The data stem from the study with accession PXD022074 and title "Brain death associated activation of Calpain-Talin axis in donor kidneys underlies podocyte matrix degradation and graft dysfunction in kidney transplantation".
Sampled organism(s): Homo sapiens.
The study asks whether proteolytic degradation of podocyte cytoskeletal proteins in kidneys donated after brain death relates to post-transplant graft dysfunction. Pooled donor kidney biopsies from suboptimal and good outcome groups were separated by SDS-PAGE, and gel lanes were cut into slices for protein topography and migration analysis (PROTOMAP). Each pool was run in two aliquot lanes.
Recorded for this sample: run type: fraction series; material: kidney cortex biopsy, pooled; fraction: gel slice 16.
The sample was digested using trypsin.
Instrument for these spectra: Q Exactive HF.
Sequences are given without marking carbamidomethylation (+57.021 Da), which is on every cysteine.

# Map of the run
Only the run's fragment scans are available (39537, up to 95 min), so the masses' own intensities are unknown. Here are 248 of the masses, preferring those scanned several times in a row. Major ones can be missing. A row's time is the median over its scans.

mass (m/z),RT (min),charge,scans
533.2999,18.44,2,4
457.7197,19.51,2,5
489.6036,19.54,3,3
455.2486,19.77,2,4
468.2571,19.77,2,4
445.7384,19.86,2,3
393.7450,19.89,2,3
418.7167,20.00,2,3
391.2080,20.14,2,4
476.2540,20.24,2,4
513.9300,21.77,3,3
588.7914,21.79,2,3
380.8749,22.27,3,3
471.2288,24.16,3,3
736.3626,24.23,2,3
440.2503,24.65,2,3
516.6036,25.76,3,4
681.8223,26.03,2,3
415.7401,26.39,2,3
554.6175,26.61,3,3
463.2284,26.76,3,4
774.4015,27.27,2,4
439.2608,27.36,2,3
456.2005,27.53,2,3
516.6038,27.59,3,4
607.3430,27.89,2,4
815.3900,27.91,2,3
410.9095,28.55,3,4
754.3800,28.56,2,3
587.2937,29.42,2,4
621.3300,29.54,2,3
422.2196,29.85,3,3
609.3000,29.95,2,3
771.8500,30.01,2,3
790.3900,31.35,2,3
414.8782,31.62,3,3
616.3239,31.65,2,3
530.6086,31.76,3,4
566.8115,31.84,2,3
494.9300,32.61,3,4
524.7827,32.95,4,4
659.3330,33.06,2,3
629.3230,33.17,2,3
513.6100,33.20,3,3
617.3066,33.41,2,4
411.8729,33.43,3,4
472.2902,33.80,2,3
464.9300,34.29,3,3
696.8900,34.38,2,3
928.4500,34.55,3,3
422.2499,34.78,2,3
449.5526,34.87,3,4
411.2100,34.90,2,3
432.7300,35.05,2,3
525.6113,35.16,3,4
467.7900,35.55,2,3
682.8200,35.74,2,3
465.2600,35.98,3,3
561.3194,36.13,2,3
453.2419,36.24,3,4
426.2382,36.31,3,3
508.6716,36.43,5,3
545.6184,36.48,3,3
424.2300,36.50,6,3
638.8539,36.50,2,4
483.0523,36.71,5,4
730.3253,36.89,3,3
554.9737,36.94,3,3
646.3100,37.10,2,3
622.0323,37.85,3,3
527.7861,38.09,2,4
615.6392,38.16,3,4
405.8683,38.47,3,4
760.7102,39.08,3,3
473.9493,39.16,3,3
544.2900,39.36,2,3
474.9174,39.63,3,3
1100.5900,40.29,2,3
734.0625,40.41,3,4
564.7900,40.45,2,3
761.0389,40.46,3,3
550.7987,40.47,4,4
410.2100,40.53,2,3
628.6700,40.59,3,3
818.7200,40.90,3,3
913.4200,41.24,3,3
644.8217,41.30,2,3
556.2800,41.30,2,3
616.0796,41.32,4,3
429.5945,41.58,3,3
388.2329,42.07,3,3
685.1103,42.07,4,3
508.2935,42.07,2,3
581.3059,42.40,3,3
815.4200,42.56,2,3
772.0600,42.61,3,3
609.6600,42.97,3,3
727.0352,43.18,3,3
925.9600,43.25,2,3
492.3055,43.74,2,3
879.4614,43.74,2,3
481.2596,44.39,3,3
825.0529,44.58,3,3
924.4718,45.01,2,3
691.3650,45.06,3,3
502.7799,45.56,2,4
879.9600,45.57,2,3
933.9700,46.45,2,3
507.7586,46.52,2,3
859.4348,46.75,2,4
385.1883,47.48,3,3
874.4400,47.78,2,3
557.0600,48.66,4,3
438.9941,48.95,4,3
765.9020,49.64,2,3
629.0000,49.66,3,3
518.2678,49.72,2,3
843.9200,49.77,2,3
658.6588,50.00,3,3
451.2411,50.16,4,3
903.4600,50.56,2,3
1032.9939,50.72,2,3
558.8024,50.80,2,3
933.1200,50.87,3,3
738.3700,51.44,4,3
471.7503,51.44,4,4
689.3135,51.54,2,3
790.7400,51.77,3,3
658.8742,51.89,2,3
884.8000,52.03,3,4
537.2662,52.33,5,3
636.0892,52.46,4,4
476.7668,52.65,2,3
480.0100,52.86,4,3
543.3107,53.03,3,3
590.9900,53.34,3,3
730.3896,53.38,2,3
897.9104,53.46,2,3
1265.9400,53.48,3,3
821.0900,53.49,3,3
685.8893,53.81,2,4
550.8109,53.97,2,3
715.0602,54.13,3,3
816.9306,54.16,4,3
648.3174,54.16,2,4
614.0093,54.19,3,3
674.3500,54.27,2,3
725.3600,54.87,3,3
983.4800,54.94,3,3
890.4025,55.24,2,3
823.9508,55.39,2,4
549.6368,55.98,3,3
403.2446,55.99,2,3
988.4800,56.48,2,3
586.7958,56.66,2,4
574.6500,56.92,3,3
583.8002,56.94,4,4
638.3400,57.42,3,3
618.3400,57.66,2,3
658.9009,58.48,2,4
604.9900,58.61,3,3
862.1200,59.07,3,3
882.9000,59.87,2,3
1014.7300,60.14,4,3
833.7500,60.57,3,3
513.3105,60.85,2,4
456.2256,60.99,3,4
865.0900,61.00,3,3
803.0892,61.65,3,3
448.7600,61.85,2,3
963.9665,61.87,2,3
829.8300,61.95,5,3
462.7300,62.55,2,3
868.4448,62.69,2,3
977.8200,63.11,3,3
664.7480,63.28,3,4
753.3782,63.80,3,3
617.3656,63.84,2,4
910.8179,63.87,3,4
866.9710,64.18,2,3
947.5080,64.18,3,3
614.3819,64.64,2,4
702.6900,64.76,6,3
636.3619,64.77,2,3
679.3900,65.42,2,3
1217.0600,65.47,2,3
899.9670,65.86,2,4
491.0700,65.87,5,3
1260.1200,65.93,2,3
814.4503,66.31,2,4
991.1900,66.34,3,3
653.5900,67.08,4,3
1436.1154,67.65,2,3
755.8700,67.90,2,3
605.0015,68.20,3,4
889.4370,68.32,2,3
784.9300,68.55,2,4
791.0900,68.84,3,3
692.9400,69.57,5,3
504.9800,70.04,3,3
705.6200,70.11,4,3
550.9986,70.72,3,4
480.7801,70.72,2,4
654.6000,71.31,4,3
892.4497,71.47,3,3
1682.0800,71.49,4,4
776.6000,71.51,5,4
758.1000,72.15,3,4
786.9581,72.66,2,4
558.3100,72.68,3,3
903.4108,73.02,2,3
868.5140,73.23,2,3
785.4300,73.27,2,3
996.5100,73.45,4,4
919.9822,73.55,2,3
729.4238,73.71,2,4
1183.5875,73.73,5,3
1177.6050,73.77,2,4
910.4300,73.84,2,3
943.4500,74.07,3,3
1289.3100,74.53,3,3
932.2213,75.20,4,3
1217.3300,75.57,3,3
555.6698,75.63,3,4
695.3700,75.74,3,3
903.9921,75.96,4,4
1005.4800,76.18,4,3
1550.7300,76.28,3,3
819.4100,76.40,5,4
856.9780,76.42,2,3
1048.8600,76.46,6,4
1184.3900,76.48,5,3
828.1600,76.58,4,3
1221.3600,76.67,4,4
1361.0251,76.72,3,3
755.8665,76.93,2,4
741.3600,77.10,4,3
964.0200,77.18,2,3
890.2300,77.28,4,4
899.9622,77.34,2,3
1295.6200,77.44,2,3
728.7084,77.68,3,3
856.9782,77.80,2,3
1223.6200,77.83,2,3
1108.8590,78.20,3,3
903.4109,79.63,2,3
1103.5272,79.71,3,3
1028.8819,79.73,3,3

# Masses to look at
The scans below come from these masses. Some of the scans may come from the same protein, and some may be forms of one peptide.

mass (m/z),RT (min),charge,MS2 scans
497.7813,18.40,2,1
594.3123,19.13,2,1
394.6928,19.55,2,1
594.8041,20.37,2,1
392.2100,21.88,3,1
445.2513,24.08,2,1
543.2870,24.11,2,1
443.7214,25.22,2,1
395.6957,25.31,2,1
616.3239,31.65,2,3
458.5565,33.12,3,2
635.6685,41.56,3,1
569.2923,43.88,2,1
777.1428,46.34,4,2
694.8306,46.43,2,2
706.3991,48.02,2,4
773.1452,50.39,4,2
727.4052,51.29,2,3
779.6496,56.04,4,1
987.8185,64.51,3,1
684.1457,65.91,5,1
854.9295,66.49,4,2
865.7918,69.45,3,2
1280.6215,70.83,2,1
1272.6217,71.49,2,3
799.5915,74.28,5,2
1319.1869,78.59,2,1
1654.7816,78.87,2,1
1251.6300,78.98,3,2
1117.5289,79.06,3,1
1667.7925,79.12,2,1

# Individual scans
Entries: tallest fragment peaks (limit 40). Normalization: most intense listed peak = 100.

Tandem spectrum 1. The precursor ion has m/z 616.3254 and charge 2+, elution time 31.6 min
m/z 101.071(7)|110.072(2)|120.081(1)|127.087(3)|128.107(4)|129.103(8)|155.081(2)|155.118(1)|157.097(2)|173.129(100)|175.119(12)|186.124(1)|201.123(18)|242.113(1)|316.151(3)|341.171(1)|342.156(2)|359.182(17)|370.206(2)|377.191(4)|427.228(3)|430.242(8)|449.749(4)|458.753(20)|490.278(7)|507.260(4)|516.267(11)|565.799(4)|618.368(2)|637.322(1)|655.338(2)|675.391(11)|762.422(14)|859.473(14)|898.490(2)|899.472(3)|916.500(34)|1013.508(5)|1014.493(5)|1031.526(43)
Fragment ions: 175.119 is y1, 377.191 is y2, 490.278 is y3, 618.368 is y4, 675.391 is y5, 762.422 is y6, 859.473 is y7, 430.242 is y7^2, 916.500 is y8, 458.753 is y8^2, 1031.526 is y9, 516.267 is y9^2, 565.799 is y10^2, 201.123 is b2, 316.151 is b3, 359.182 is y2-H2O, 898.490 is y8-H2O, 899.472 is y8-NH3, 449.749 is y8-H2O^2, 1013.508 is y9-H2O, 1014.493 is y9-NH3, 507.260 is y9-H2O^2, 173.129 is a2, 127.087 is int GP-CO, 155.081 is int GP, 186.124 is int GK, 242.113 is int GPS, 370.206 is int PSGK
Possible identities: {"TVDGPSGKLW(+15.99)R": "90%"}

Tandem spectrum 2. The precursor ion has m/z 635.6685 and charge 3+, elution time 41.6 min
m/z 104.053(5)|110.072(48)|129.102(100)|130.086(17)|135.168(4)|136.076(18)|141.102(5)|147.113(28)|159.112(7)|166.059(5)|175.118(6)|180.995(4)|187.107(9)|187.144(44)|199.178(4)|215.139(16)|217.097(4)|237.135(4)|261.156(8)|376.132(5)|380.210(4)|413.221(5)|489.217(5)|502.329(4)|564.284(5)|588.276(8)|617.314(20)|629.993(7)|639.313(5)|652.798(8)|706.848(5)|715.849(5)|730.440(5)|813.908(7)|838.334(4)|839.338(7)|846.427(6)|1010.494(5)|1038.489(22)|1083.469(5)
Fragment ions: 147.113 is y1, 261.156 is y2, 502.329 is y4, 730.440 is y6, 215.139 is b2, 1038.489 is b8, 588.276 is b9^2, 652.798 is b10^2, 129.102 is y1-H2O, 130.086 is y1-NH3, 187.144 is a2, 1010.494 is a8, 629.993 is prec-NH3^3, 110.072 is immonium H
Possible identities: {"TLEDRFFEHEVKLNK": "99%"}

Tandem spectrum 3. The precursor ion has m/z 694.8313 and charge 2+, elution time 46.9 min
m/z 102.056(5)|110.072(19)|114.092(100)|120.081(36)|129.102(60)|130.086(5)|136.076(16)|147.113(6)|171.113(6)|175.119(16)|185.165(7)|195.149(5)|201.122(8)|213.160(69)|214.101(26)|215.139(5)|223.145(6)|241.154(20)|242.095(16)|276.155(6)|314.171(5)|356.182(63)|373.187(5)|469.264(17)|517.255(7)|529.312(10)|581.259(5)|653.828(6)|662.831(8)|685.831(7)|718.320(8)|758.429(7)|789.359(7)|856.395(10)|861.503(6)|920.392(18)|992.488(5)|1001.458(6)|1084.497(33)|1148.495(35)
Fragment ions: 276.155 is y2, 581.259 is y5, 718.320 is y6, 789.359 is y7, 920.392 is y8, 1148.495 is y10, 241.154 is b2, 356.182 is b3, 469.264 is b4, 856.395 is y8-CH4SO, 223.145 is b2-H2O, 114.092 is a1, 213.160 is a2, 662.831 is prec-CH4SO^2, 685.831 is prec-H2O^2, 102.056 is immonium E, 110.072 is immonium H
Possible identities: {"(+42.01)-VVDLMAHM(+15.99)ASKE": "80%"}

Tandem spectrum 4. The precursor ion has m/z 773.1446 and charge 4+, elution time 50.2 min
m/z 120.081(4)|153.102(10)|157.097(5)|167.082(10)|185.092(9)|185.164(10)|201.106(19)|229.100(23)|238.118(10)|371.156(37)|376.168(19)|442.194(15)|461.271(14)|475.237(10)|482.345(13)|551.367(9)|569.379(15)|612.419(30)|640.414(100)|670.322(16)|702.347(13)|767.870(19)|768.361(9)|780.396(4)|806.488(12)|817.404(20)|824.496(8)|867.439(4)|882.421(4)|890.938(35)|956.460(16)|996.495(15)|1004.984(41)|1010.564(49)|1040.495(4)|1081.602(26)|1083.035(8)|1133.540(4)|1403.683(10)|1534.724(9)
Fragment ions: 461.271 is y4, 996.495 is y8, 1403.683 is y12, 702.347 is y12^2, 1534.724 is y13, 767.870 is y13^2, 817.404 is y14^2, 890.938 is y15^2, 956.460 is y16^2, 1004.984 is y17^2, 670.322 is y17^3, 1040.495 is y18^2, 482.345 is b4, 569.379 is b5, 640.414 is b6, 824.496 is b8, 1010.564 is b10, 1081.602 is b11, 882.421 is y15-NH3^2, 120.081 is b2-NH3^2, 551.367 is b5-H2O, 806.488 is b8-H2O, 612.419 is a6, 157.097 is int GV, 167.082 is int PS-H2O, 185.092 is int PS, 201.106 is int PM-CO, 229.100 is int PM, 371.156 is int PSAD, 376.168 is int PMF, 442.194 is int PSADA, 475.237 is int PMFV
Possible identities: {"RVIISAPSADAPMFVMGVNHEKYDNSLK": "99%"}

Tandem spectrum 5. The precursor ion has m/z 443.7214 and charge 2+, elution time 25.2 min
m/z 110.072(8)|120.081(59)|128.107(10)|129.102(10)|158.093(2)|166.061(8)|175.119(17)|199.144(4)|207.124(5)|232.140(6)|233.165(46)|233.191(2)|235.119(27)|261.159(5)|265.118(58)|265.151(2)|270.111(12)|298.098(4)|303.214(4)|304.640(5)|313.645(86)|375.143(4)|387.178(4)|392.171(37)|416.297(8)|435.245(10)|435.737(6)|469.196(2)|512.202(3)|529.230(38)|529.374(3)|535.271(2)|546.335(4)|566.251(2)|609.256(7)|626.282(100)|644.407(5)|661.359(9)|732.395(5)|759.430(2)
Fragment ions: 175.119 is y1, 232.140 is y2, 392.171 is y3, 529.230 is y4, 265.118 is y4^2, 626.282 is y5, 313.645 is y5^2, 387.178 is y6^2, 261.159 is b2, 158.093 is y1-NH3, 375.143 is y3-NH3, 512.202 is y4-NH3, 609.256 is y5-NH3, 233.165 is a2, 207.124 is int PH-CO, 235.119 is int PH, 298.098 is int HC, 110.072 is immonium H, 120.081 is immonium F
Possible identities: {"LFPHCGR": "99%"}

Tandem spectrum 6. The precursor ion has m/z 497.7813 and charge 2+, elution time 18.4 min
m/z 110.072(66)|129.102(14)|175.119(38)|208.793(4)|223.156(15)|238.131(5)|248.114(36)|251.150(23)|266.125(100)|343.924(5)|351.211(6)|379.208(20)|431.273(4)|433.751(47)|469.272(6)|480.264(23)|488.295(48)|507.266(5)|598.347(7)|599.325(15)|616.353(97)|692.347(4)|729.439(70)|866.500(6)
Fragment ions: 175.119 is y1, 431.273 is y4, 488.295 is y5, 616.353 is y6, 729.439 is y7, 866.500 is y8, 433.751 is y8^2, 469.272 is y9^2, 266.125 is b3, 379.208 is b4, 507.266 is b5, 692.347 is b8, 599.325 is y6-NH3, 248.114 is b3-H2O, 238.131 is a3, 351.211 is a4, 223.156 is int HL-CO, 251.150 is int HL, 110.072 is immonium H
Possible identities: {"GAHLQGGAKR": "99%"}

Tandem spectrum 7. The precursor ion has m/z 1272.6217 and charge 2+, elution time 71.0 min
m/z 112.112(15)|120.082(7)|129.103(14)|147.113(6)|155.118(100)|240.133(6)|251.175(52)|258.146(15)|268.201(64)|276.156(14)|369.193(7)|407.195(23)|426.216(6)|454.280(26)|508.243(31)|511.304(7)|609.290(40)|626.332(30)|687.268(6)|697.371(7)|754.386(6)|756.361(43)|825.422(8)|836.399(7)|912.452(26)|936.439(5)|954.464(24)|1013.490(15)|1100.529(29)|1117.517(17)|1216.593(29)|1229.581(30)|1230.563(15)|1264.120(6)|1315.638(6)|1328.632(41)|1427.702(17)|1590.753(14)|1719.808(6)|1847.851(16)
Fragment ions: 147.113 is y1, 276.156 is y2, 407.195 is y3, 508.243 is y4, 609.290 is y5, 756.361 is y6, 912.452 is y8, 1013.490 is y9, 1100.529 is y10, 1229.581 is y11, 1328.632 is y12, 1427.702 is y13, 1590.753 is y14, 1719.808 is y15, 1847.851 is y17, 268.201 is b2, 454.280 is b3, 511.304 is b4, 626.332 is b5, 697.371 is b6, 754.386 is b7, 825.422 is b8, 954.464 is b9, 1117.517 is b10, 1216.593 is b11, 129.103 is y1-H2O, 258.146 is y2-H2O, 251.175 is b2-NH3, 936.439 is b9-H2O, 836.399 is b16-H2O^2, 112.112 is a1, 1264.120 is prec-NH3^2, 120.082 is immonium F
Possible identities: {"(+26.02)-IKWGDAGAEYVVESTGVFTTMEK": "85%"}

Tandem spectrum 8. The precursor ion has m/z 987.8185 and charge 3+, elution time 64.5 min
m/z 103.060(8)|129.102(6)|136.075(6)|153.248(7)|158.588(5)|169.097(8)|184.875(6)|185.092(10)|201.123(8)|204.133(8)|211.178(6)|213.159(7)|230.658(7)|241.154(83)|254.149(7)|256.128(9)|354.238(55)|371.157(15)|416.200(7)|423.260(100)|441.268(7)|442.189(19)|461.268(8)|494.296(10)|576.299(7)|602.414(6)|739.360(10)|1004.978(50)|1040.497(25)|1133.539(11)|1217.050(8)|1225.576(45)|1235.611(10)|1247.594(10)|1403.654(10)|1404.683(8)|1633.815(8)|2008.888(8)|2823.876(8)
Fragment ions: 461.268 is y4, 576.299 is y5, 739.360 is y6, 1133.539 is y9, 1247.594 is y10, 1633.815 is y14, 1004.978 is y17^2, 1040.497 is y18^2, 1225.576 is y22^2, 241.154 is b2, 354.238 is b3, 441.268 is b4, 129.102 is y1-H2O, 1217.050 is y22-NH3^2, 423.260 is b4-H2O, 494.296 is b5-H2O, 213.159 is a2, 169.097 is int AP, 185.092 is int PS, 201.123 is int IS, 256.128 is int SAP, 371.157 is int PSAD, 442.189 is int PSADA, 136.075 is immonium Y
Possible identities: {"(+27.99)-VIISAPSADAPMFVMGVNHEKYDNSLK": "40%"}

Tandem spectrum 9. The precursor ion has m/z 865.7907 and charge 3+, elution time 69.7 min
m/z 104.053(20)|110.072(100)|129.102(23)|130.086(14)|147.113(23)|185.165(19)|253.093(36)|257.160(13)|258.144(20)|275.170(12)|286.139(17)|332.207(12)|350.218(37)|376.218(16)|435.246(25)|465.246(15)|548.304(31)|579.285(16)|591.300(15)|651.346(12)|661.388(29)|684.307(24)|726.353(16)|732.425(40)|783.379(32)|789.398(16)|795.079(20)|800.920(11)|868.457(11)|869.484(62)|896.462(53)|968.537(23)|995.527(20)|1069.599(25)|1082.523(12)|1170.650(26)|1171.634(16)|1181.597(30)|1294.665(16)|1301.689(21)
Fragment ions: 147.113 is y1, 275.170 is y2, 376.218 is y3, 548.304 is y5, 661.388 is y6, 732.425 is y7, 869.484 is y8, 435.246 is y8^2, 1069.599 is y10, 1170.650 is y11, 1301.689 is y12, 651.346 is y12^2, 800.920 is y15^2, 350.218 is b3, 465.246 is b4, 579.285 is b5, 726.353 is b6, 783.379 is b7, 896.462 is b8, 995.527 is b9, 1181.597 is b11, 591.300 is b11^2, 1294.665 is b12, 129.102 is y1-H2O, 130.086 is y1-NH3, 257.160 is y2-H2O, 258.144 is y2-NH3, 332.207 is b3-H2O, 185.165 is a2, 253.093 is int HD, 286.139 is int VEG, 104.053 is immonium M, 110.072 is immonium H
Possible identities: {"VIHDNFGIVEGLMTTVHAITATQK": "99%"}

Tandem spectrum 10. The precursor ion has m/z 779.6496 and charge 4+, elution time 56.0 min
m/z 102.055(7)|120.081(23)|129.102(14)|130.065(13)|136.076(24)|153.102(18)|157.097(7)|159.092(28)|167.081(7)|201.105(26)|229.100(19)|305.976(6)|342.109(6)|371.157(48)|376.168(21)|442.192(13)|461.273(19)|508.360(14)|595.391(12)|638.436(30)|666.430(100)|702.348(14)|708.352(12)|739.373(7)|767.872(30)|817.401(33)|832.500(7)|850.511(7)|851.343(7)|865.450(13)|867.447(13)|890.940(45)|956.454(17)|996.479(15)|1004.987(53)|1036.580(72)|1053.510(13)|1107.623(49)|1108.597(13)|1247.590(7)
Relative to scan 4, the neutral mass is about 26.02 Da heavier. Shared peaks include that scan's y4, y12^2, y13^2, y14^2, y15^2, y16^2 and y17^2. Moved by the same mass: that scan's b4 to 508.360, b5 to 595.391, b6 to 666.430, b8 to 850.511, b10 to 1036.580.
Fragment ions: 461.273 is y4, 739.373 is y6, 867.447 is y7, 1247.590 is y10, 702.348 is y12^2, 767.872 is y13^2, 817.401 is y14^2, 890.940 is y15^2, 956.454 is y16^2, 1004.987 is y17^2, 508.360 is b4, 595.391 is b5, 666.430 is b6, 850.511 is b8, 1036.580 is b10, 1107.623 is b11, 129.102 is y1-H2O, 996.479 is y17-NH3^2, 832.500 is b8-H2O, 638.436 is a6, 157.097 is int GV, 201.105 is int PM-CO, 229.100 is int PM, 371.157 is int PSAD, 376.168 is int PMF, 442.192 is int PSADA, 102.055 is immonium E, 120.081 is immonium F, 136.076 is immonium Y
Possible identities: {"(+26.02)-RVIISAPSADAPMFVMGVNHEKYDNSLK": "70%"}

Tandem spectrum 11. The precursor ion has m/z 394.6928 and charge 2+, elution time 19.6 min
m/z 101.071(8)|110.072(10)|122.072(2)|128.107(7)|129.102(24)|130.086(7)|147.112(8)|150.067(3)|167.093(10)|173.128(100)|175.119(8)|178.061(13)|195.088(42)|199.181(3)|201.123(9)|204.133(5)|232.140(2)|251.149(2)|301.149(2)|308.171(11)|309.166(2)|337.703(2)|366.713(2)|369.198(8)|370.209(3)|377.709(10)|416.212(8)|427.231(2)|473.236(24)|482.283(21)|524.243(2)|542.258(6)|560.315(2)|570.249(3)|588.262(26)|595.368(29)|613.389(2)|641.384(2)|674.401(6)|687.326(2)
Compared with scan 1, this peptide measures about 443.27 Da lighter. Shared peaks include that scan's b2. Shifted by that mass: that scan's y7 to 416.212 (y4 here), y8 to 473.236 (y5 here), y9 to 588.262 (y6 here).
Fragment ions: 147.112 is y1, 204.133 is y2, 416.212 is y4, 473.236 is y5, 588.262 is y6, 687.326 is y7, 201.123 is b2, 129.102 is y1-H2O, 130.086 is y1-NH3, 301.149 is y3-H2O, 570.249 is y6-H2O, 173.128 is a2
Possible identities: {"TVDGPS(+27.99)GK": "90%"}

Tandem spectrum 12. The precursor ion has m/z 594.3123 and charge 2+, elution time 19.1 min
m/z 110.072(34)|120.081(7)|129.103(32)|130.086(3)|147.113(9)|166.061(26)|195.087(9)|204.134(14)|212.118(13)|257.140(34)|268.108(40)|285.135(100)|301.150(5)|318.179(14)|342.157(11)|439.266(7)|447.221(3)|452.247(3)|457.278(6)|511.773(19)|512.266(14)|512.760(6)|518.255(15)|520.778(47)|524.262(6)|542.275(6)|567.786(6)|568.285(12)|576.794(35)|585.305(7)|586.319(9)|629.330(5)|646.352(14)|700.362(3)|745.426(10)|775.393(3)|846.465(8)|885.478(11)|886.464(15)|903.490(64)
Fragment ions: 147.113 is y1, 204.134 is y2, 318.179 is y3, 447.221 is y4, 518.255 is y5, 646.352 is y6, 745.426 is y7, 846.465 is y8, 903.490 is y9, 452.247 is y9^2, 520.778 is y10^2, 285.135 is b2, 342.157 is b3, 542.275 is b5, 129.103 is y1-H2O, 130.086 is y1-NH3, 301.150 is y3-NH3, 629.330 is y6-NH3, 885.478 is y9-H2O, 886.464 is y9-NH3, 511.773 is y10-H2O^2, 512.266 is y10-NH3^2, 524.262 is b5-H2O, 257.140 is a2, 585.305 is prec-H2O^2, 195.087 is int HG, 110.072 is immonium H, 120.081 is immonium F
Possible identities: {"FHGTVKAENGK": "99%"}

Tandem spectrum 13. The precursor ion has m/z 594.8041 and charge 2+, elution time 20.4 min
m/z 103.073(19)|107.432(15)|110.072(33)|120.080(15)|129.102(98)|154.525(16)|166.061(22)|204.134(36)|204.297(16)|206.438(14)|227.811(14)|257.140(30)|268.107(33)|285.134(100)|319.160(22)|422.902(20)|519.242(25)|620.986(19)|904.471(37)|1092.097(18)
Compared with scan 12, the neutral mass is about 0.98 Da heavier. Shared peaks include that scan's b2 and y2. Shifted by that mass: scan 12's y3 to 319.160, y5 to 519.242, y9 to 904.471.
Fragment ions: 204.134 is y2, 319.160 is y3, 519.242 is y5, 904.471 is y9, 285.134 is b2, 129.102 is y1-H2O, 257.140 is a2, 110.072 is immonium H, 120.080 is immonium F
Possible identities: {"FHGTVKAEN(+0.98)GK": "90%"}

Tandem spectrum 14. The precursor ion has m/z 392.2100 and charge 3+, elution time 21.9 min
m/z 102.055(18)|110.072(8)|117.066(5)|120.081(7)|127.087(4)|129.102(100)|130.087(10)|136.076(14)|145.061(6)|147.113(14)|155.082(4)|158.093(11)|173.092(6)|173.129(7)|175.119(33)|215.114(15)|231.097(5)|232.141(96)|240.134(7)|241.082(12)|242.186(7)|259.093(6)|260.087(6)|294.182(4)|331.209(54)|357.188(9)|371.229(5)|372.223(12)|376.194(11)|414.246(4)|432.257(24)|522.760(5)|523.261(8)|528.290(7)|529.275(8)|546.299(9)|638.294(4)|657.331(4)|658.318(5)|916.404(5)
Fragment ions: 175.119 is y1, 232.141 is y2, 331.209 is y3, 432.257 is y4, 546.299 is y5, 242.186 is b2, 371.229 is b3, 158.093 is y1-NH3, 215.114 is y2-NH3, 414.246 is y4-H2O, 528.290 is y5-H2O, 529.275 is y5-NH3, 657.331 is y6-H2O, 658.318 is y6-NH3, 916.404 is y8-NH3, 231.097 is int EE-CO, 241.082 is int EE-H2O, 259.093 is int EE, 102.055 is immonium E
Possible identities: {"LKEEENTVGR": "90%"}

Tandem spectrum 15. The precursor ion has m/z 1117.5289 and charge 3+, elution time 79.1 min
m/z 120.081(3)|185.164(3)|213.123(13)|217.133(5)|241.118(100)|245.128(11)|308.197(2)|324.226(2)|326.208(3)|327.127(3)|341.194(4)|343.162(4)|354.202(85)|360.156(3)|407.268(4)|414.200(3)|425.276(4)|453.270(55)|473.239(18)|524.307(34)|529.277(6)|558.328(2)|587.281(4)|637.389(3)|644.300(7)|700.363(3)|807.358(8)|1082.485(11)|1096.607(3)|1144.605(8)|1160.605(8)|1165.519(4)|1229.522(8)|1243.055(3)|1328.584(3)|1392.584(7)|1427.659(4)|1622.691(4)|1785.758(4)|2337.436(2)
Fragment ions: 341.194 is y3, 529.277 is y5, 644.300 is y6, 807.358 is y7, 1082.485 is y9, 1229.522 is y10, 1392.584 is y11, 1622.691 is y13, 1785.758 is y14, 1243.055 is y20^2, 241.118 is b2, 354.202 is b3, 453.270 is b4, 524.307 is b5, 637.389 is b6, 1165.519 is y10-CH4SO, 1328.584 is y11-CH4SO, 1427.659 is y12-CH4SO, 213.123 is a2, 326.208 is a3, 425.276 is a4, 217.133 is int PF-CO, 245.128 is int PF, 327.127 is int NDP, 343.162 is int IND, 360.156 is int DPF, 414.200 is int AIND, 473.239 is int DPFI, 700.363 is int PFIDLN, 120.081 is immonium F
Possible identities: {"(+26.02)-VDIVAINDPFIDLNYMVYM(+15.99)FQYDSTHGK": "90%"}

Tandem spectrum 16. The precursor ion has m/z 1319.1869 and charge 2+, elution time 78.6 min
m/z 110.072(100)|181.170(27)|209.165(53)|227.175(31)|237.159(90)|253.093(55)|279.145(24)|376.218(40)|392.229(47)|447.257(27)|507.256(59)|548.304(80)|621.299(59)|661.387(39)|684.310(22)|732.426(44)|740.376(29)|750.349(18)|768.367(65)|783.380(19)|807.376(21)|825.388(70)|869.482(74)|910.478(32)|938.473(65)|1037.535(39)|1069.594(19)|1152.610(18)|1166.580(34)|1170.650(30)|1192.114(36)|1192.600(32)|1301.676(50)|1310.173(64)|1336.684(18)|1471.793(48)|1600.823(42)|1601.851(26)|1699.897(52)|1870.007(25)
Against scan 9, the neutral mass is about 42.01 Da heavier. Shared peaks include that scan's y3, y5, y6, y7, y8, y10, y11 and y12. Shifted by that mass: scan 9's b3 to 392.229, b4 to 507.256, b5 to 621.299, b6 to 768.367, b7 to 825.388.
Fragment ions: 376.218 is y3, 447.257 is y4, 548.304 is y5, 661.387 is y6, 732.426 is y7, 869.482 is y8, 1069.594 is y10, 1170.650 is y11, 1301.676 is y12, 1471.793 is y14, 1600.823 is y15, 1699.897 is y16, 1870.007 is y18, 1192.114 is y22^2, 392.229 is b3, 507.256 is b4, 621.299 is b5, 768.367 is b6, 825.388 is b7, 938.473 is b8, 1037.535 is b9, 1166.580 is b10, 1336.684 is b12, 237.159 is b2-H2O, 750.349 is b6-H2O, 807.376 is b7-H2O, 227.175 is a2, 740.376 is a6, 910.478 is a8, 1310.173 is prec-H2O^2, 253.093 is int HD, 110.072 is immonium H
Possible identities: {"(+42.01)-VIHDNFGIVEGLMTTVHAITATQK": "90%"}

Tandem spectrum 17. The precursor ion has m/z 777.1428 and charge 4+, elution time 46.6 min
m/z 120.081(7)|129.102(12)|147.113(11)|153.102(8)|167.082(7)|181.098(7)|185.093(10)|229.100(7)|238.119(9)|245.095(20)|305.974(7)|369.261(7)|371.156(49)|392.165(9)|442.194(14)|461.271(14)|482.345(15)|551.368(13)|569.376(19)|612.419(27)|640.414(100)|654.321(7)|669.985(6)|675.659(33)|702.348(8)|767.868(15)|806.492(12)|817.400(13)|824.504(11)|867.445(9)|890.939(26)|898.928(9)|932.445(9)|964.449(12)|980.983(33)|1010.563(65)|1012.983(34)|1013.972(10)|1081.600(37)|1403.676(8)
Compared with scan 4, the neutral mass is about 15.99 Da heavier. Recurring here: scan 4's b8, b10, b11, y4, y12^2, y13^2, y14^2 and y15^2. Moved by the same mass, divided by the ion's charge: scan 4's y16^2 to 964.449, y17^2 to 1012.983, y17^3 to 675.659.
Fragment ions: 147.113 is y1, 461.271 is y4, 702.348 is y12^2, 767.868 is y13^2, 817.400 is y14^2, 890.939 is y15^2, 964.449 is y16^2, 1012.983 is y17^2, 675.659 is y17^3, 369.261 is b3, 482.345 is b4, 569.376 is b5, 640.414 is b6, 824.504 is b8, 1010.563 is b10, 1081.600 is b11, 129.102 is y1-H2O, 980.983 is y17-CH4SO^2, 551.368 is b5-H2O, 806.492 is b8-H2O, 612.419 is a6, 167.082 is int PS-H2O, 185.093 is int PS, 245.095 is int PM(+15.99), 371.156 is int PSAD, 392.165 is int PM(+15.99)F, 442.194 is int PSADA, 120.081 is immonium F
Possible identities: {"RVIISAPSADAPM(+15.99)FVMGVNHEKYDNSLK": "98%"}

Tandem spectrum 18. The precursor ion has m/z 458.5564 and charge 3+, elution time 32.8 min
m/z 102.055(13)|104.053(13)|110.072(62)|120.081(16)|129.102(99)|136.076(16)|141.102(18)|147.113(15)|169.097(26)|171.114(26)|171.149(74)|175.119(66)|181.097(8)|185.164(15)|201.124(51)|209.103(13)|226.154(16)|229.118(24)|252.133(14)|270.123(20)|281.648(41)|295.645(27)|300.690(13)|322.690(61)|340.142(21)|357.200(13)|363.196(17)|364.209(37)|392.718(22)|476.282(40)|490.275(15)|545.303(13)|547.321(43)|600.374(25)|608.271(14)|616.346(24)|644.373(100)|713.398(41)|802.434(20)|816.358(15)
Fragment ions: 608.271 is y5, 816.358 is y7, 171.149 is a2, 102.055 is immonium E, 104.053 is immonium M, 110.072 is immonium H
Possible identities: {"VVDLMAHMASK(+43.01)E": "35%"}

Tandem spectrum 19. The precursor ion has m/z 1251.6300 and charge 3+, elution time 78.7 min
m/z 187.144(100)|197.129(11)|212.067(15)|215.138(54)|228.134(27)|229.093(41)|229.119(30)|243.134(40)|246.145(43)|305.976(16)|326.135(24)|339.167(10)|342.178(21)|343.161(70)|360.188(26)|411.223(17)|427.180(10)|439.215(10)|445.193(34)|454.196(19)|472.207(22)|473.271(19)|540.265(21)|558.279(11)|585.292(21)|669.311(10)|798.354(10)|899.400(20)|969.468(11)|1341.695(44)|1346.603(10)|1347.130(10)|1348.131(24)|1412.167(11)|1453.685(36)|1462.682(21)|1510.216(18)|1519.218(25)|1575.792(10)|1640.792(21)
Fragment ions: none made
Possible identities: unassigned

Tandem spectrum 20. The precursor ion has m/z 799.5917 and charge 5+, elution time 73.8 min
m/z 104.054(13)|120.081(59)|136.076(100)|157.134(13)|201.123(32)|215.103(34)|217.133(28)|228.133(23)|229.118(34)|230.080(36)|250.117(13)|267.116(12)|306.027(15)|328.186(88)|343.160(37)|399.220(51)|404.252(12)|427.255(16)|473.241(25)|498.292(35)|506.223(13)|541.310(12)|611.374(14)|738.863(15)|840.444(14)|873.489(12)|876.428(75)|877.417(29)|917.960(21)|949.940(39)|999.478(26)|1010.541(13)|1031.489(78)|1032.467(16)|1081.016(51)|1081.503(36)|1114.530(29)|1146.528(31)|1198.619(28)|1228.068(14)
Fragment ions: 404.252 is y4, 541.310 is y5, 873.489 is y8, 1010.541 is y9, 1198.619 is y11, 738.863 is y13^2, 876.428 is y15^2, 949.940 is y16^2, 1031.489 is y17^2, 1081.016 is y18^2, 1146.528 is y19^2, 1228.068 is y20^2, 215.103 is b2, 328.186 is b3, 427.255 is b4, 498.292 is b5, 611.374 is b6, 840.444 is b8, 999.478 is y17-CH4SO^2, 1114.530 is y19-CH4SO^2, 201.123 is int TV, 228.133 is int IN, 229.118 is int DI, 343.160 is int IND, 473.241 is int DPFI, 506.223 is int DLNY, 104.054 is immonium M, 120.081 is immonium F, 136.076 is immonium Y
Possible identities: {"VDIVAINDPFIDLNYMVYM(+15.99)FQYDSTHGKFHGTVK": "99%"}

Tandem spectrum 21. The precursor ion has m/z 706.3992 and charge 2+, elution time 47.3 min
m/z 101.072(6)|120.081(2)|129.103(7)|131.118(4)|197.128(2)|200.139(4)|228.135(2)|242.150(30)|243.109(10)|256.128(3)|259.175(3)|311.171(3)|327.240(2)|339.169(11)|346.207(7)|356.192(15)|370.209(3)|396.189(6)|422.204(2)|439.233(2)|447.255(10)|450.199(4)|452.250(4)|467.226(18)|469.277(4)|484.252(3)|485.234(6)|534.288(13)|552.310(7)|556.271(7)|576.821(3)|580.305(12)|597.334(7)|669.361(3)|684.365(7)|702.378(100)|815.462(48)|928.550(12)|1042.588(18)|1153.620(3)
Fragment ions: 346.207 is y4, 447.255 is y5, 534.288 is y6, 702.378 is y8, 815.462 is y9, 928.550 is y10, 1042.588 is y11, 242.150 is b3, 370.209 is b4, 484.252 is b5, 597.334 is b6, 129.103 is y1-H2O, 200.139 is y2-H2O, 684.365 is y8-H2O, 1153.620 is y12-NH3, 576.821 is y12-H2O^2, 467.226 is b5-NH3, 580.305 is b6-NH3, 101.072 is a2, 228.135 is int NI, 243.109 is int QN, 256.128 is int PAS, 356.192 is int LQN, 469.277 is int LQNI, 485.234 is int PASTGA
Possible identities: {"GALQNIIPASTGAAK": "99%"}

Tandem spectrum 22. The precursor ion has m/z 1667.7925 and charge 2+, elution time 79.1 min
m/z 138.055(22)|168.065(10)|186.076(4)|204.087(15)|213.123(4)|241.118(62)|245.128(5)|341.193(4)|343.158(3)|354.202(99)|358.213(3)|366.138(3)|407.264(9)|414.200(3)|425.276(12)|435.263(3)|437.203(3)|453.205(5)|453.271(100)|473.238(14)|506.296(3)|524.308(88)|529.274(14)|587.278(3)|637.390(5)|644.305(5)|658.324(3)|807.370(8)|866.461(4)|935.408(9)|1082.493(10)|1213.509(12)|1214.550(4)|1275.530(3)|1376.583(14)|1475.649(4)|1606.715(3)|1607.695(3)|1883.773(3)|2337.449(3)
Relative to scan 15, the neutral mass is about 15.99 Da lighter. Shared peaks include scan 15's b4, b5, b6, y3, y5, y6, y7 and y9. Moved by the same mass: that scan's y10 to 1213.509, y11 to 1376.583, y13 to 1606.715.
Fragment ions: 341.193 is y3, 529.274 is y5, 644.305 is y6, 807.370 is y7, 935.408 is y8, 1082.493 is y9, 1213.509 is y10, 1376.583 is y11, 1475.649 is y12, 1606.715 is y13, 1883.773 is y15, 241.118 is b2, 354.202 is b3, 453.271 is b4, 524.308 is b5, 637.390 is b6, 866.461 is b8, 435.263 is b4-H2O, 506.296 is b5-H2O, 213.123 is a2, 425.276 is a4, 245.128 is int PF, 343.158 is int IND, 358.213 is int PFI, 414.200 is int AIND, 473.238 is int DPFI
Possible identities: {"(+26.02)-VDIVAINDPFIDLNYMVYMFQYDSTHGK": "90%"}

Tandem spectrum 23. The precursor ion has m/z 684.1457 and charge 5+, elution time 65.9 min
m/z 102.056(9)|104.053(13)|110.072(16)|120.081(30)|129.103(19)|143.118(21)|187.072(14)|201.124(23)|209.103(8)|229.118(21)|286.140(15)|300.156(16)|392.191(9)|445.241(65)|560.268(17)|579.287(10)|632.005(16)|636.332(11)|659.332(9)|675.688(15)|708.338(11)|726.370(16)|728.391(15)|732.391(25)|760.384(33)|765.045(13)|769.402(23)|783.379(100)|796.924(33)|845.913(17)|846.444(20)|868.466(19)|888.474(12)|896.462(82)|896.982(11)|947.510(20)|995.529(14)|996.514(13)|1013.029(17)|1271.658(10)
Against scan 9, this peptide measures about 821.34 Da heavier. Recurring here: scan 9's b5, b7, b8 and b9. Moved by the same mass, divided by the ion's charge: scan 9's y8^2 to 845.913 (y16^2 here).
Fragment ions: 445.241 is y5, 560.268 is y6, 659.332 is y7, 760.384 is y8, 888.474 is y9, 845.913 is y16^2, 708.338 is y20^3, 765.045 is y22^3, 579.287 is b5, 783.379 is b7, 392.191 is b7^2, 896.462 is b8, 995.529 is b9, 129.103 is y1-H2O, 1271.658 is y13-H3PO4, 636.332 is y13-H3PO4^2, 728.391 is y15-H3PO4^2, 796.924 is y16-H3PO4^2, 846.444 is y17-H3PO4^2, 896.982 is y18-H3PO4^2, 947.510 is y19-H3PO4^2, 1013.029 is y20-H3PO4^2, 868.466 is a8, 187.072 is int EG, 201.124 is int TV, 209.103 is int HA, 229.118 is int VE, 286.140 is int VEG, 300.156 is int EGL, 102.056 is immonium E, 104.053 is immonium M, 110.072 is immonium H, 120.081 is immonium F
Possible identities: {"VIHDNFGIVEGLMTTVHAIT(+79.97)ATQKTVDGPSGK": "55%", "VIHDNFGIVEGLMTTVHAITAT(+79.97)QKTVDGPSGK": "40%"}
Same sequence; the site is what is uncertain.

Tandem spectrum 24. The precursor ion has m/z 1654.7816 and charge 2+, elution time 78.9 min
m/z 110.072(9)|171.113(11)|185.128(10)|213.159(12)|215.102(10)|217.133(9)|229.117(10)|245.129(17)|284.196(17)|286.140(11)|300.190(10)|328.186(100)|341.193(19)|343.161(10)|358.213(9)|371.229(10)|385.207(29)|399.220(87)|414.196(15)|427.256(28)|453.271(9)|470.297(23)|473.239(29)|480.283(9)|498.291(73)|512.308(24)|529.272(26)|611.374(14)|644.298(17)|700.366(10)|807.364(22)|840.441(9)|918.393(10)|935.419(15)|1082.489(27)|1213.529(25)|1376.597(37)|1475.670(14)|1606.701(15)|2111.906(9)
Compared with scan 22, this peptide measures about 26.02 Da lighter. Recurring here: that scan's y6, y7, y8, y9, y10, y11, y12 and y13. Shifted by that mass: scan 22's b2 to 215.102, b3 to 328.186, b4 to 427.256, b5 to 498.291, b6 to 611.374.
Fragment ions: 341.193 is y3, 529.272 is y5, 644.298 is y6, 807.364 is y7, 935.419 is y8, 1082.489 is y9, 1213.529 is y10, 1376.597 is y11, 1475.670 is y12, 1606.701 is y13, 2111.906 is y17, 215.102 is b2, 328.186 is b3, 427.256 is b4, 498.291 is b5, 611.374 is b6, 840.441 is b8, 918.393 is y8-NH3, 480.283 is b5-H2O, 300.190 is a3, 470.297 is a5, 171.113 is int VA, 185.128 is int AI, 213.159 is int IV, 217.133 is int PF-CO, 229.117 is int DI, 245.129 is int PF, 284.196 is int IVA, 343.161 is int IND, 358.213 is int PFI, 399.220 is int DIVA, 414.196 is int AIND, 473.239 is int DPFI, 700.366 is int PFIDLN, 110.072 is immonium H
Possible identities: {"VDIVAINDPFIDLNYMVYMFQYDSTHGK": "99%"}

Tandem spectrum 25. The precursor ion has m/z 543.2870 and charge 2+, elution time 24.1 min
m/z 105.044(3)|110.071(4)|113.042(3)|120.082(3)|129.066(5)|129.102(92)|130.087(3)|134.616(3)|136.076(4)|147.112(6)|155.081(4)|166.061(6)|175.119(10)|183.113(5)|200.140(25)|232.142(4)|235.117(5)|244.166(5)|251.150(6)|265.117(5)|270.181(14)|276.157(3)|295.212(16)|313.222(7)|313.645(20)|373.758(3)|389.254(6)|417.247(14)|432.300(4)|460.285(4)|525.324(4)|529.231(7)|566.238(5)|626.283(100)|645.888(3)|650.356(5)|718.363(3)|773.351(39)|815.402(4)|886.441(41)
Relative to scan 5, the neutral mass is about 199.13 Da heavier. The peaks in common include scan 5's y1, y2, y4, y4^2, y5 and y5^2. Moved by the same mass: that scan's b2 to 460.285 (b4 here).
Fragment ions: 175.119 is y1, 232.142 is y2, 529.231 is y4, 265.117 is y4^2, 626.283 is y5, 313.645 is y5^2, 773.351 is y6, 886.441 is y7, 200.140 is b2, 313.222 is b3, 460.285 is b4, 183.113 is b2-NH3, 295.212 is b3-H2O, 432.300 is a4, 235.117 is int PH, 389.254 is int KLF, 110.071 is immonium H, 120.082 is immonium F
Possible identities: {"AKLFPHCGR": "99%"}

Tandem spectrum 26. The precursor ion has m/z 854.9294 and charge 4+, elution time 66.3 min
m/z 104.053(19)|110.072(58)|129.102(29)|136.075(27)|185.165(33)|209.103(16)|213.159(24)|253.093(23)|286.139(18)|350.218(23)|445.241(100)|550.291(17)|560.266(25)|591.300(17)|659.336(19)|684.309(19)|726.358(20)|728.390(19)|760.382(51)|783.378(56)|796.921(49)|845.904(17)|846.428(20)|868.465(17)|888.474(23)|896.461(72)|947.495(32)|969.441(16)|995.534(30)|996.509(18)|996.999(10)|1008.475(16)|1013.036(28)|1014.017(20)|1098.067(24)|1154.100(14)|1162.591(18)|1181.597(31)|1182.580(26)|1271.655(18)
Compared with scan 9, the neutral mass is about 821.34 Da heavier. The peaks in common include that scan's b3, b6, b7, b8, b9, b11 and b11^2. Shifted by that mass, divided by the ion's charge: that scan's y8^2 to 845.904 (y16^2 here).
Fragment ions: 445.241 is y5, 560.266 is y6, 659.336 is y7, 760.382 is y8, 888.474 is y9, 845.904 is y16^2, 996.509 is y19^2, 213.159 is b2, 350.218 is b3, 726.358 is b6, 783.378 is b7, 896.461 is b8, 995.534 is b9, 1181.597 is b11, 591.300 is b11^2, 129.102 is y1-H2O, 550.291 is y11-H3PO4^2, 1271.655 is y13-H3PO4, 728.390 is y15-H3PO4^2, 796.921 is y16-H3PO4^2, 947.495 is y19-H3PO4^2, 1013.036 is y20-H3PO4^2, 1098.067 is y22-H3PO4^2, 1162.591 is y23-H3PO4^2, 185.165 is a2, 868.465 is a8, 209.103 is int HA, 253.093 is int HD, 286.139 is int VEG, 104.053 is immonium M, 110.072 is immonium H
Possible identities: {"VIHDNFGIVEGLMTTVHAITAT(+79.97)QKTVDGPSGK": "80%", "VIHDNFGIVEGLMTTVHAIT(+79.97)ATQKTVDGPSGK": "15%"}
Same sequence; the site is what is uncertain.

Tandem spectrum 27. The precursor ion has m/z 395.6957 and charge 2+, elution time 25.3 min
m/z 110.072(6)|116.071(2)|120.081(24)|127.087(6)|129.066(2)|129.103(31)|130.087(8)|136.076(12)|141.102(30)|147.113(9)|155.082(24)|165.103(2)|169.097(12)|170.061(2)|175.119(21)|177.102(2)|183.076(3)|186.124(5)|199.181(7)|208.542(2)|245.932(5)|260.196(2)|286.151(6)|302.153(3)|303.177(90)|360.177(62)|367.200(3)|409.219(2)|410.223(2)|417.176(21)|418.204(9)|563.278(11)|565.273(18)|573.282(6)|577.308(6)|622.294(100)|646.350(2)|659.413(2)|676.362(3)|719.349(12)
Fragment ions: 175.119 is y1, 303.177 is y2, 418.204 is y3, 565.273 is y4, 622.294 is y5, 719.349 is y6, 360.177 is y6^2, 169.097 is b2, 286.151 is y2-NH3, 141.102 is a2, 127.087 is int PG-CO, 155.082 is int PG, 302.153 is int PGF, 417.176 is int PGFD, 120.081 is immonium F
Possible identities: {"APGFDQR": "99%"}

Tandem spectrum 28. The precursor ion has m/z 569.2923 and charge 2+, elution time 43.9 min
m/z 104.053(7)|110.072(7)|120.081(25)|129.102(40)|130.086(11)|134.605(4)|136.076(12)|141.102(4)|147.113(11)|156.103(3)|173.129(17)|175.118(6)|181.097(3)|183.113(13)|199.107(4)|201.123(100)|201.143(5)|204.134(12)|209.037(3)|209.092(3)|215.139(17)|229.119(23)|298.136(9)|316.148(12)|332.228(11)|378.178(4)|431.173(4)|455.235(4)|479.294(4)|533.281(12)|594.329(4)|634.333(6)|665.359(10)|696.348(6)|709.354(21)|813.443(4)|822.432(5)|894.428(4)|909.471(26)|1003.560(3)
Fragment ions: 147.113 is y1, 204.134 is y2, 332.228 is y3, 479.294 is y4, 594.329 is y5, 709.354 is y6, 822.432 is y7, 909.471 is y8, 455.235 is y8^2, 229.119 is b2, 316.148 is b3, 129.102 is y1-H2O, 130.086 is y1-NH3, 298.136 is b3-H2O, 201.123 is a2, 120.081 is immonium F
Possible identities: {"DLSLDDFKGK": "99%"}

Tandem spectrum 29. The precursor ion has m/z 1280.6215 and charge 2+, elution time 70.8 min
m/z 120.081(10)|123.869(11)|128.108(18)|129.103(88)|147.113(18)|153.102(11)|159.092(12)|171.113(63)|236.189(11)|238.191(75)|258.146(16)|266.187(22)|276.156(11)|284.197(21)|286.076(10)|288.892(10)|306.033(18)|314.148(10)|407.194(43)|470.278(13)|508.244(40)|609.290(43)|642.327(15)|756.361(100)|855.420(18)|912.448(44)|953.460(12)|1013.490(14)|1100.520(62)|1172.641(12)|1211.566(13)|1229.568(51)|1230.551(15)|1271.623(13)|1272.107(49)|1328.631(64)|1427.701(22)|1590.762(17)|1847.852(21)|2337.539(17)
Relative to scan 7, this peptide measures about 16.00 Da heavier. Shared peaks include that scan's y8, y9, y10, y11, y12, y13, y14 and y17. Shifted by that mass: that scan's b2 to 284.197, b3 to 470.278, b5 to 642.327.
Fragment ions: 147.113 is y1, 276.156 is y2, 407.194 is y3, 508.244 is y4, 609.290 is y5, 756.361 is y6, 855.420 is y7, 912.448 is y8, 1013.490 is y9, 1100.520 is y10, 1229.568 is y11, 1328.631 is y12, 1427.701 is y13, 1590.762 is y14, 1847.852 is y17, 284.197 is b2, 470.278 is b3, 642.327 is b5, 129.103 is y1-H2O, 258.146 is y2-H2O, 1211.566 is y11-H2O, 266.187 is b2-H2O, 1271.623 is prec-H2O^2, 1272.107 is prec-NH3^2, 120.081 is immonium F, 159.092 is immonium W
Possible identities: {"IK(+42.01)WGDAGAEYVVESTGVFTTMEK": "75%", "(+42.01)-IKWGDAGAEYVVESTGVFTTMEK": "15%"}
Same sequence; the site is what is uncertain.

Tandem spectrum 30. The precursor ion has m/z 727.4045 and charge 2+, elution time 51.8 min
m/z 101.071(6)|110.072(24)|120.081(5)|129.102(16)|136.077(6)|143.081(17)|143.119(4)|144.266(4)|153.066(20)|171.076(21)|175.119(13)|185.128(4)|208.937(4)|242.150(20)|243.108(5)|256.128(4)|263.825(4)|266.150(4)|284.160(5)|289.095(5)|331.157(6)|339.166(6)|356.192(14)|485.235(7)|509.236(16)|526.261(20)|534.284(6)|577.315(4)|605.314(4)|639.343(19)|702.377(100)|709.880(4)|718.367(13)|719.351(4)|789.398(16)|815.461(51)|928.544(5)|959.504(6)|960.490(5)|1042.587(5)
Against scan 21, the neutral mass is about 42.01 Da heavier. Recurring here: that scan's y6, y8, y9, y10 and y11. Moved by the same mass: scan 21's b3 to 284.160, b5 to 526.261, b6 to 639.343.
Fragment ions: 534.284 is y6, 702.377 is y8, 815.461 is y9, 928.544 is y10, 1042.587 is y11, 171.076 is b2, 284.160 is b3, 526.261 is b5, 639.343 is b6, 129.102 is y1-H2O, 577.315 is y12-NH3^2, 153.066 is b2-H2O, 266.150 is b3-H2O, 509.236 is b5-NH3, 143.081 is a2, 185.128 is int AL, 242.150 is int LQ, 243.108 is int QN, 256.128 is int PAS, 356.192 is int LQN, 485.235 is int PASTGA, 101.071 is immonium Q
Possible identities: {"(+42.01)-GALQNIIPASTGAAK": "85%"}

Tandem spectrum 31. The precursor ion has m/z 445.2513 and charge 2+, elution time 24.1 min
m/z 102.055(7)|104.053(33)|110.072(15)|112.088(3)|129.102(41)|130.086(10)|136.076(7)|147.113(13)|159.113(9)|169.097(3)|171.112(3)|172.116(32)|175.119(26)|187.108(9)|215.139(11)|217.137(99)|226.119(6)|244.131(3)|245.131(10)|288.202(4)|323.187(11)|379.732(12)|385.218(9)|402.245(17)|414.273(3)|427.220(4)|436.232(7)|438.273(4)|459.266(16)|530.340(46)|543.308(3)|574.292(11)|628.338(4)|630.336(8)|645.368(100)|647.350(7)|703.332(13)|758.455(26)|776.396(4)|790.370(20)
Fragment ions: 175.119 is y1, 288.202 is y2, 402.245 is y3, 530.340 is y4, 645.368 is y5, 323.187 is y5^2, 758.455 is y6, 379.732 is y6^2, 245.131 is b2, 385.218 is y3-NH3, 628.338 is y5-NH3, 217.137 is a2, 244.131 is int DK, 104.053 is immonium M, 112.088 is immonium R-NH3
Possible identities: {"MIDKNLR": "99%"}

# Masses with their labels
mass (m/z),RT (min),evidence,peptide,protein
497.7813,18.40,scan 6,GAHLQGGAKR,GAPDH
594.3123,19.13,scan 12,FHGTVKAENGK,GAPDH
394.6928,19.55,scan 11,TVDGPS(+27.99)GK,GAPDH
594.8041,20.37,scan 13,FHGTVKAEN(+0.98)GK,GAPDH
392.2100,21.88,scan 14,LKEEENTVGR,FN3K
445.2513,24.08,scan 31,MIDKNLR,GNAI2
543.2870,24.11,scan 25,AKLFPHCGR,ATP6V0D1
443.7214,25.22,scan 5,LFPHCGR,ATP6V0D1 (or a close relative)
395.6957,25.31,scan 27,APGFDQR,FN3K
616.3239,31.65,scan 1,TVDGPSGKLW(+15.99)R,GAPDH
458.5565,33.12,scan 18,VVDLMAHMASK(+43.01)E (only a guess),"GAPDH, if the peptide is right"
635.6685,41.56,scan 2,TLEDRFFEHEVKLNK,ATP6V0D1
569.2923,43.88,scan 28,DLSLDDFKGK,PRDX3
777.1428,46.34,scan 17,RVIISAPSADAPM(+15.99)FVMGVNHEKYDNSLK,GAPDH
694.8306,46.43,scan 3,(+42.01)-VVDLMAHM(+15.99)ASKE (uncertain),"GAPDH, if the peptide is right"
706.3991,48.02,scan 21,GALQNIIPASTGAAK,GAPDH
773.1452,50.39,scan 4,RVIISAPSADAPMFVMGVNHEKYDNSLK,GAPDH
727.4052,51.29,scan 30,(+42.01)-GALQNIIPASTGAAK,GAPDH
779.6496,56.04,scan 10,(+26.02)-RVIISAPSADAPMFVMGVNHEKYDNSLK (uncertain),"GAPDH, if the peptide is right"
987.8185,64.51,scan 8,(+27.99)-VIISAPSADAPMFVMGVNHEKYDNSLK (only a guess),"GAPDH, if the peptide is right"
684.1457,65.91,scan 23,VIHDNFGIVEGLMTTVHAIT(+79.97)ATQKTVDGPSGK (site uncertain),GAPDH
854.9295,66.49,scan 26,VIHDNFGIVEGLMTTVHAITAT(+79.97)QKTVDGPSGK (site uncertain),GAPDH
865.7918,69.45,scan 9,VIHDNFGIVEGLMTTVHAITATQK,GAPDH
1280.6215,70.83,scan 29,IK(+42.01)WGDAGAEYVVESTGVFTTMEK (site uncertain),GAPDH
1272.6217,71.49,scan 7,(+26.02)-IKWGDAGAEYVVESTGVFTTMEK,GAPDH
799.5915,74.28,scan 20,VDIVAINDPFIDLNYMVYM(+15.99)FQYDSTHGKFHGTVK,GAPDH
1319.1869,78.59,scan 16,(+42.01)-VIHDNFGIVEGLMTTVHAITATQK,GAPDH
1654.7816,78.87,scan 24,VDIVAINDPFIDLNYMVYMFQYDSTHGK,GAPDH
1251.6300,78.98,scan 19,unlabelled,-
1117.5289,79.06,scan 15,(+26.02)-VDIVAINDPFIDLNYMVYM(+15.99)FQYDSTHGK,GAPDH
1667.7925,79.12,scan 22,(+26.02)-VDIVAINDPFIDLNYMVYMFQYDSTHGK,GAPDH

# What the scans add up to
- Scans 1, 4, 6, 7, 9, 11, 12, 13, 15, 16, 17, 20, 21, 22, 23, 24, 26, 29 and 30: 11 peptides of Glyceraldehyde-3-phosphate dehydrogenase (GAPDH, P04406). These scans cover residues 28-66, 85-107, 109-145, 163-197 and 201-215 of its 335 residues. Scans 3, 8, 10 and 18 may belong here too.
- Scans 2, 5 and 25: 3 peptides of V-type proton ATPase subunit d 1 (ATP6V0D1, P61421). These scans cover residues 238-246 and 289-303 of its 351 residues. 1 of the peptides could also come from a close relative.
- Scans 14 and 27: 2 peptides of Fructosamine-3-kinase (FN3K, Q9H479). These scans cover residues 121-130 and 270-276 of its 309 residues.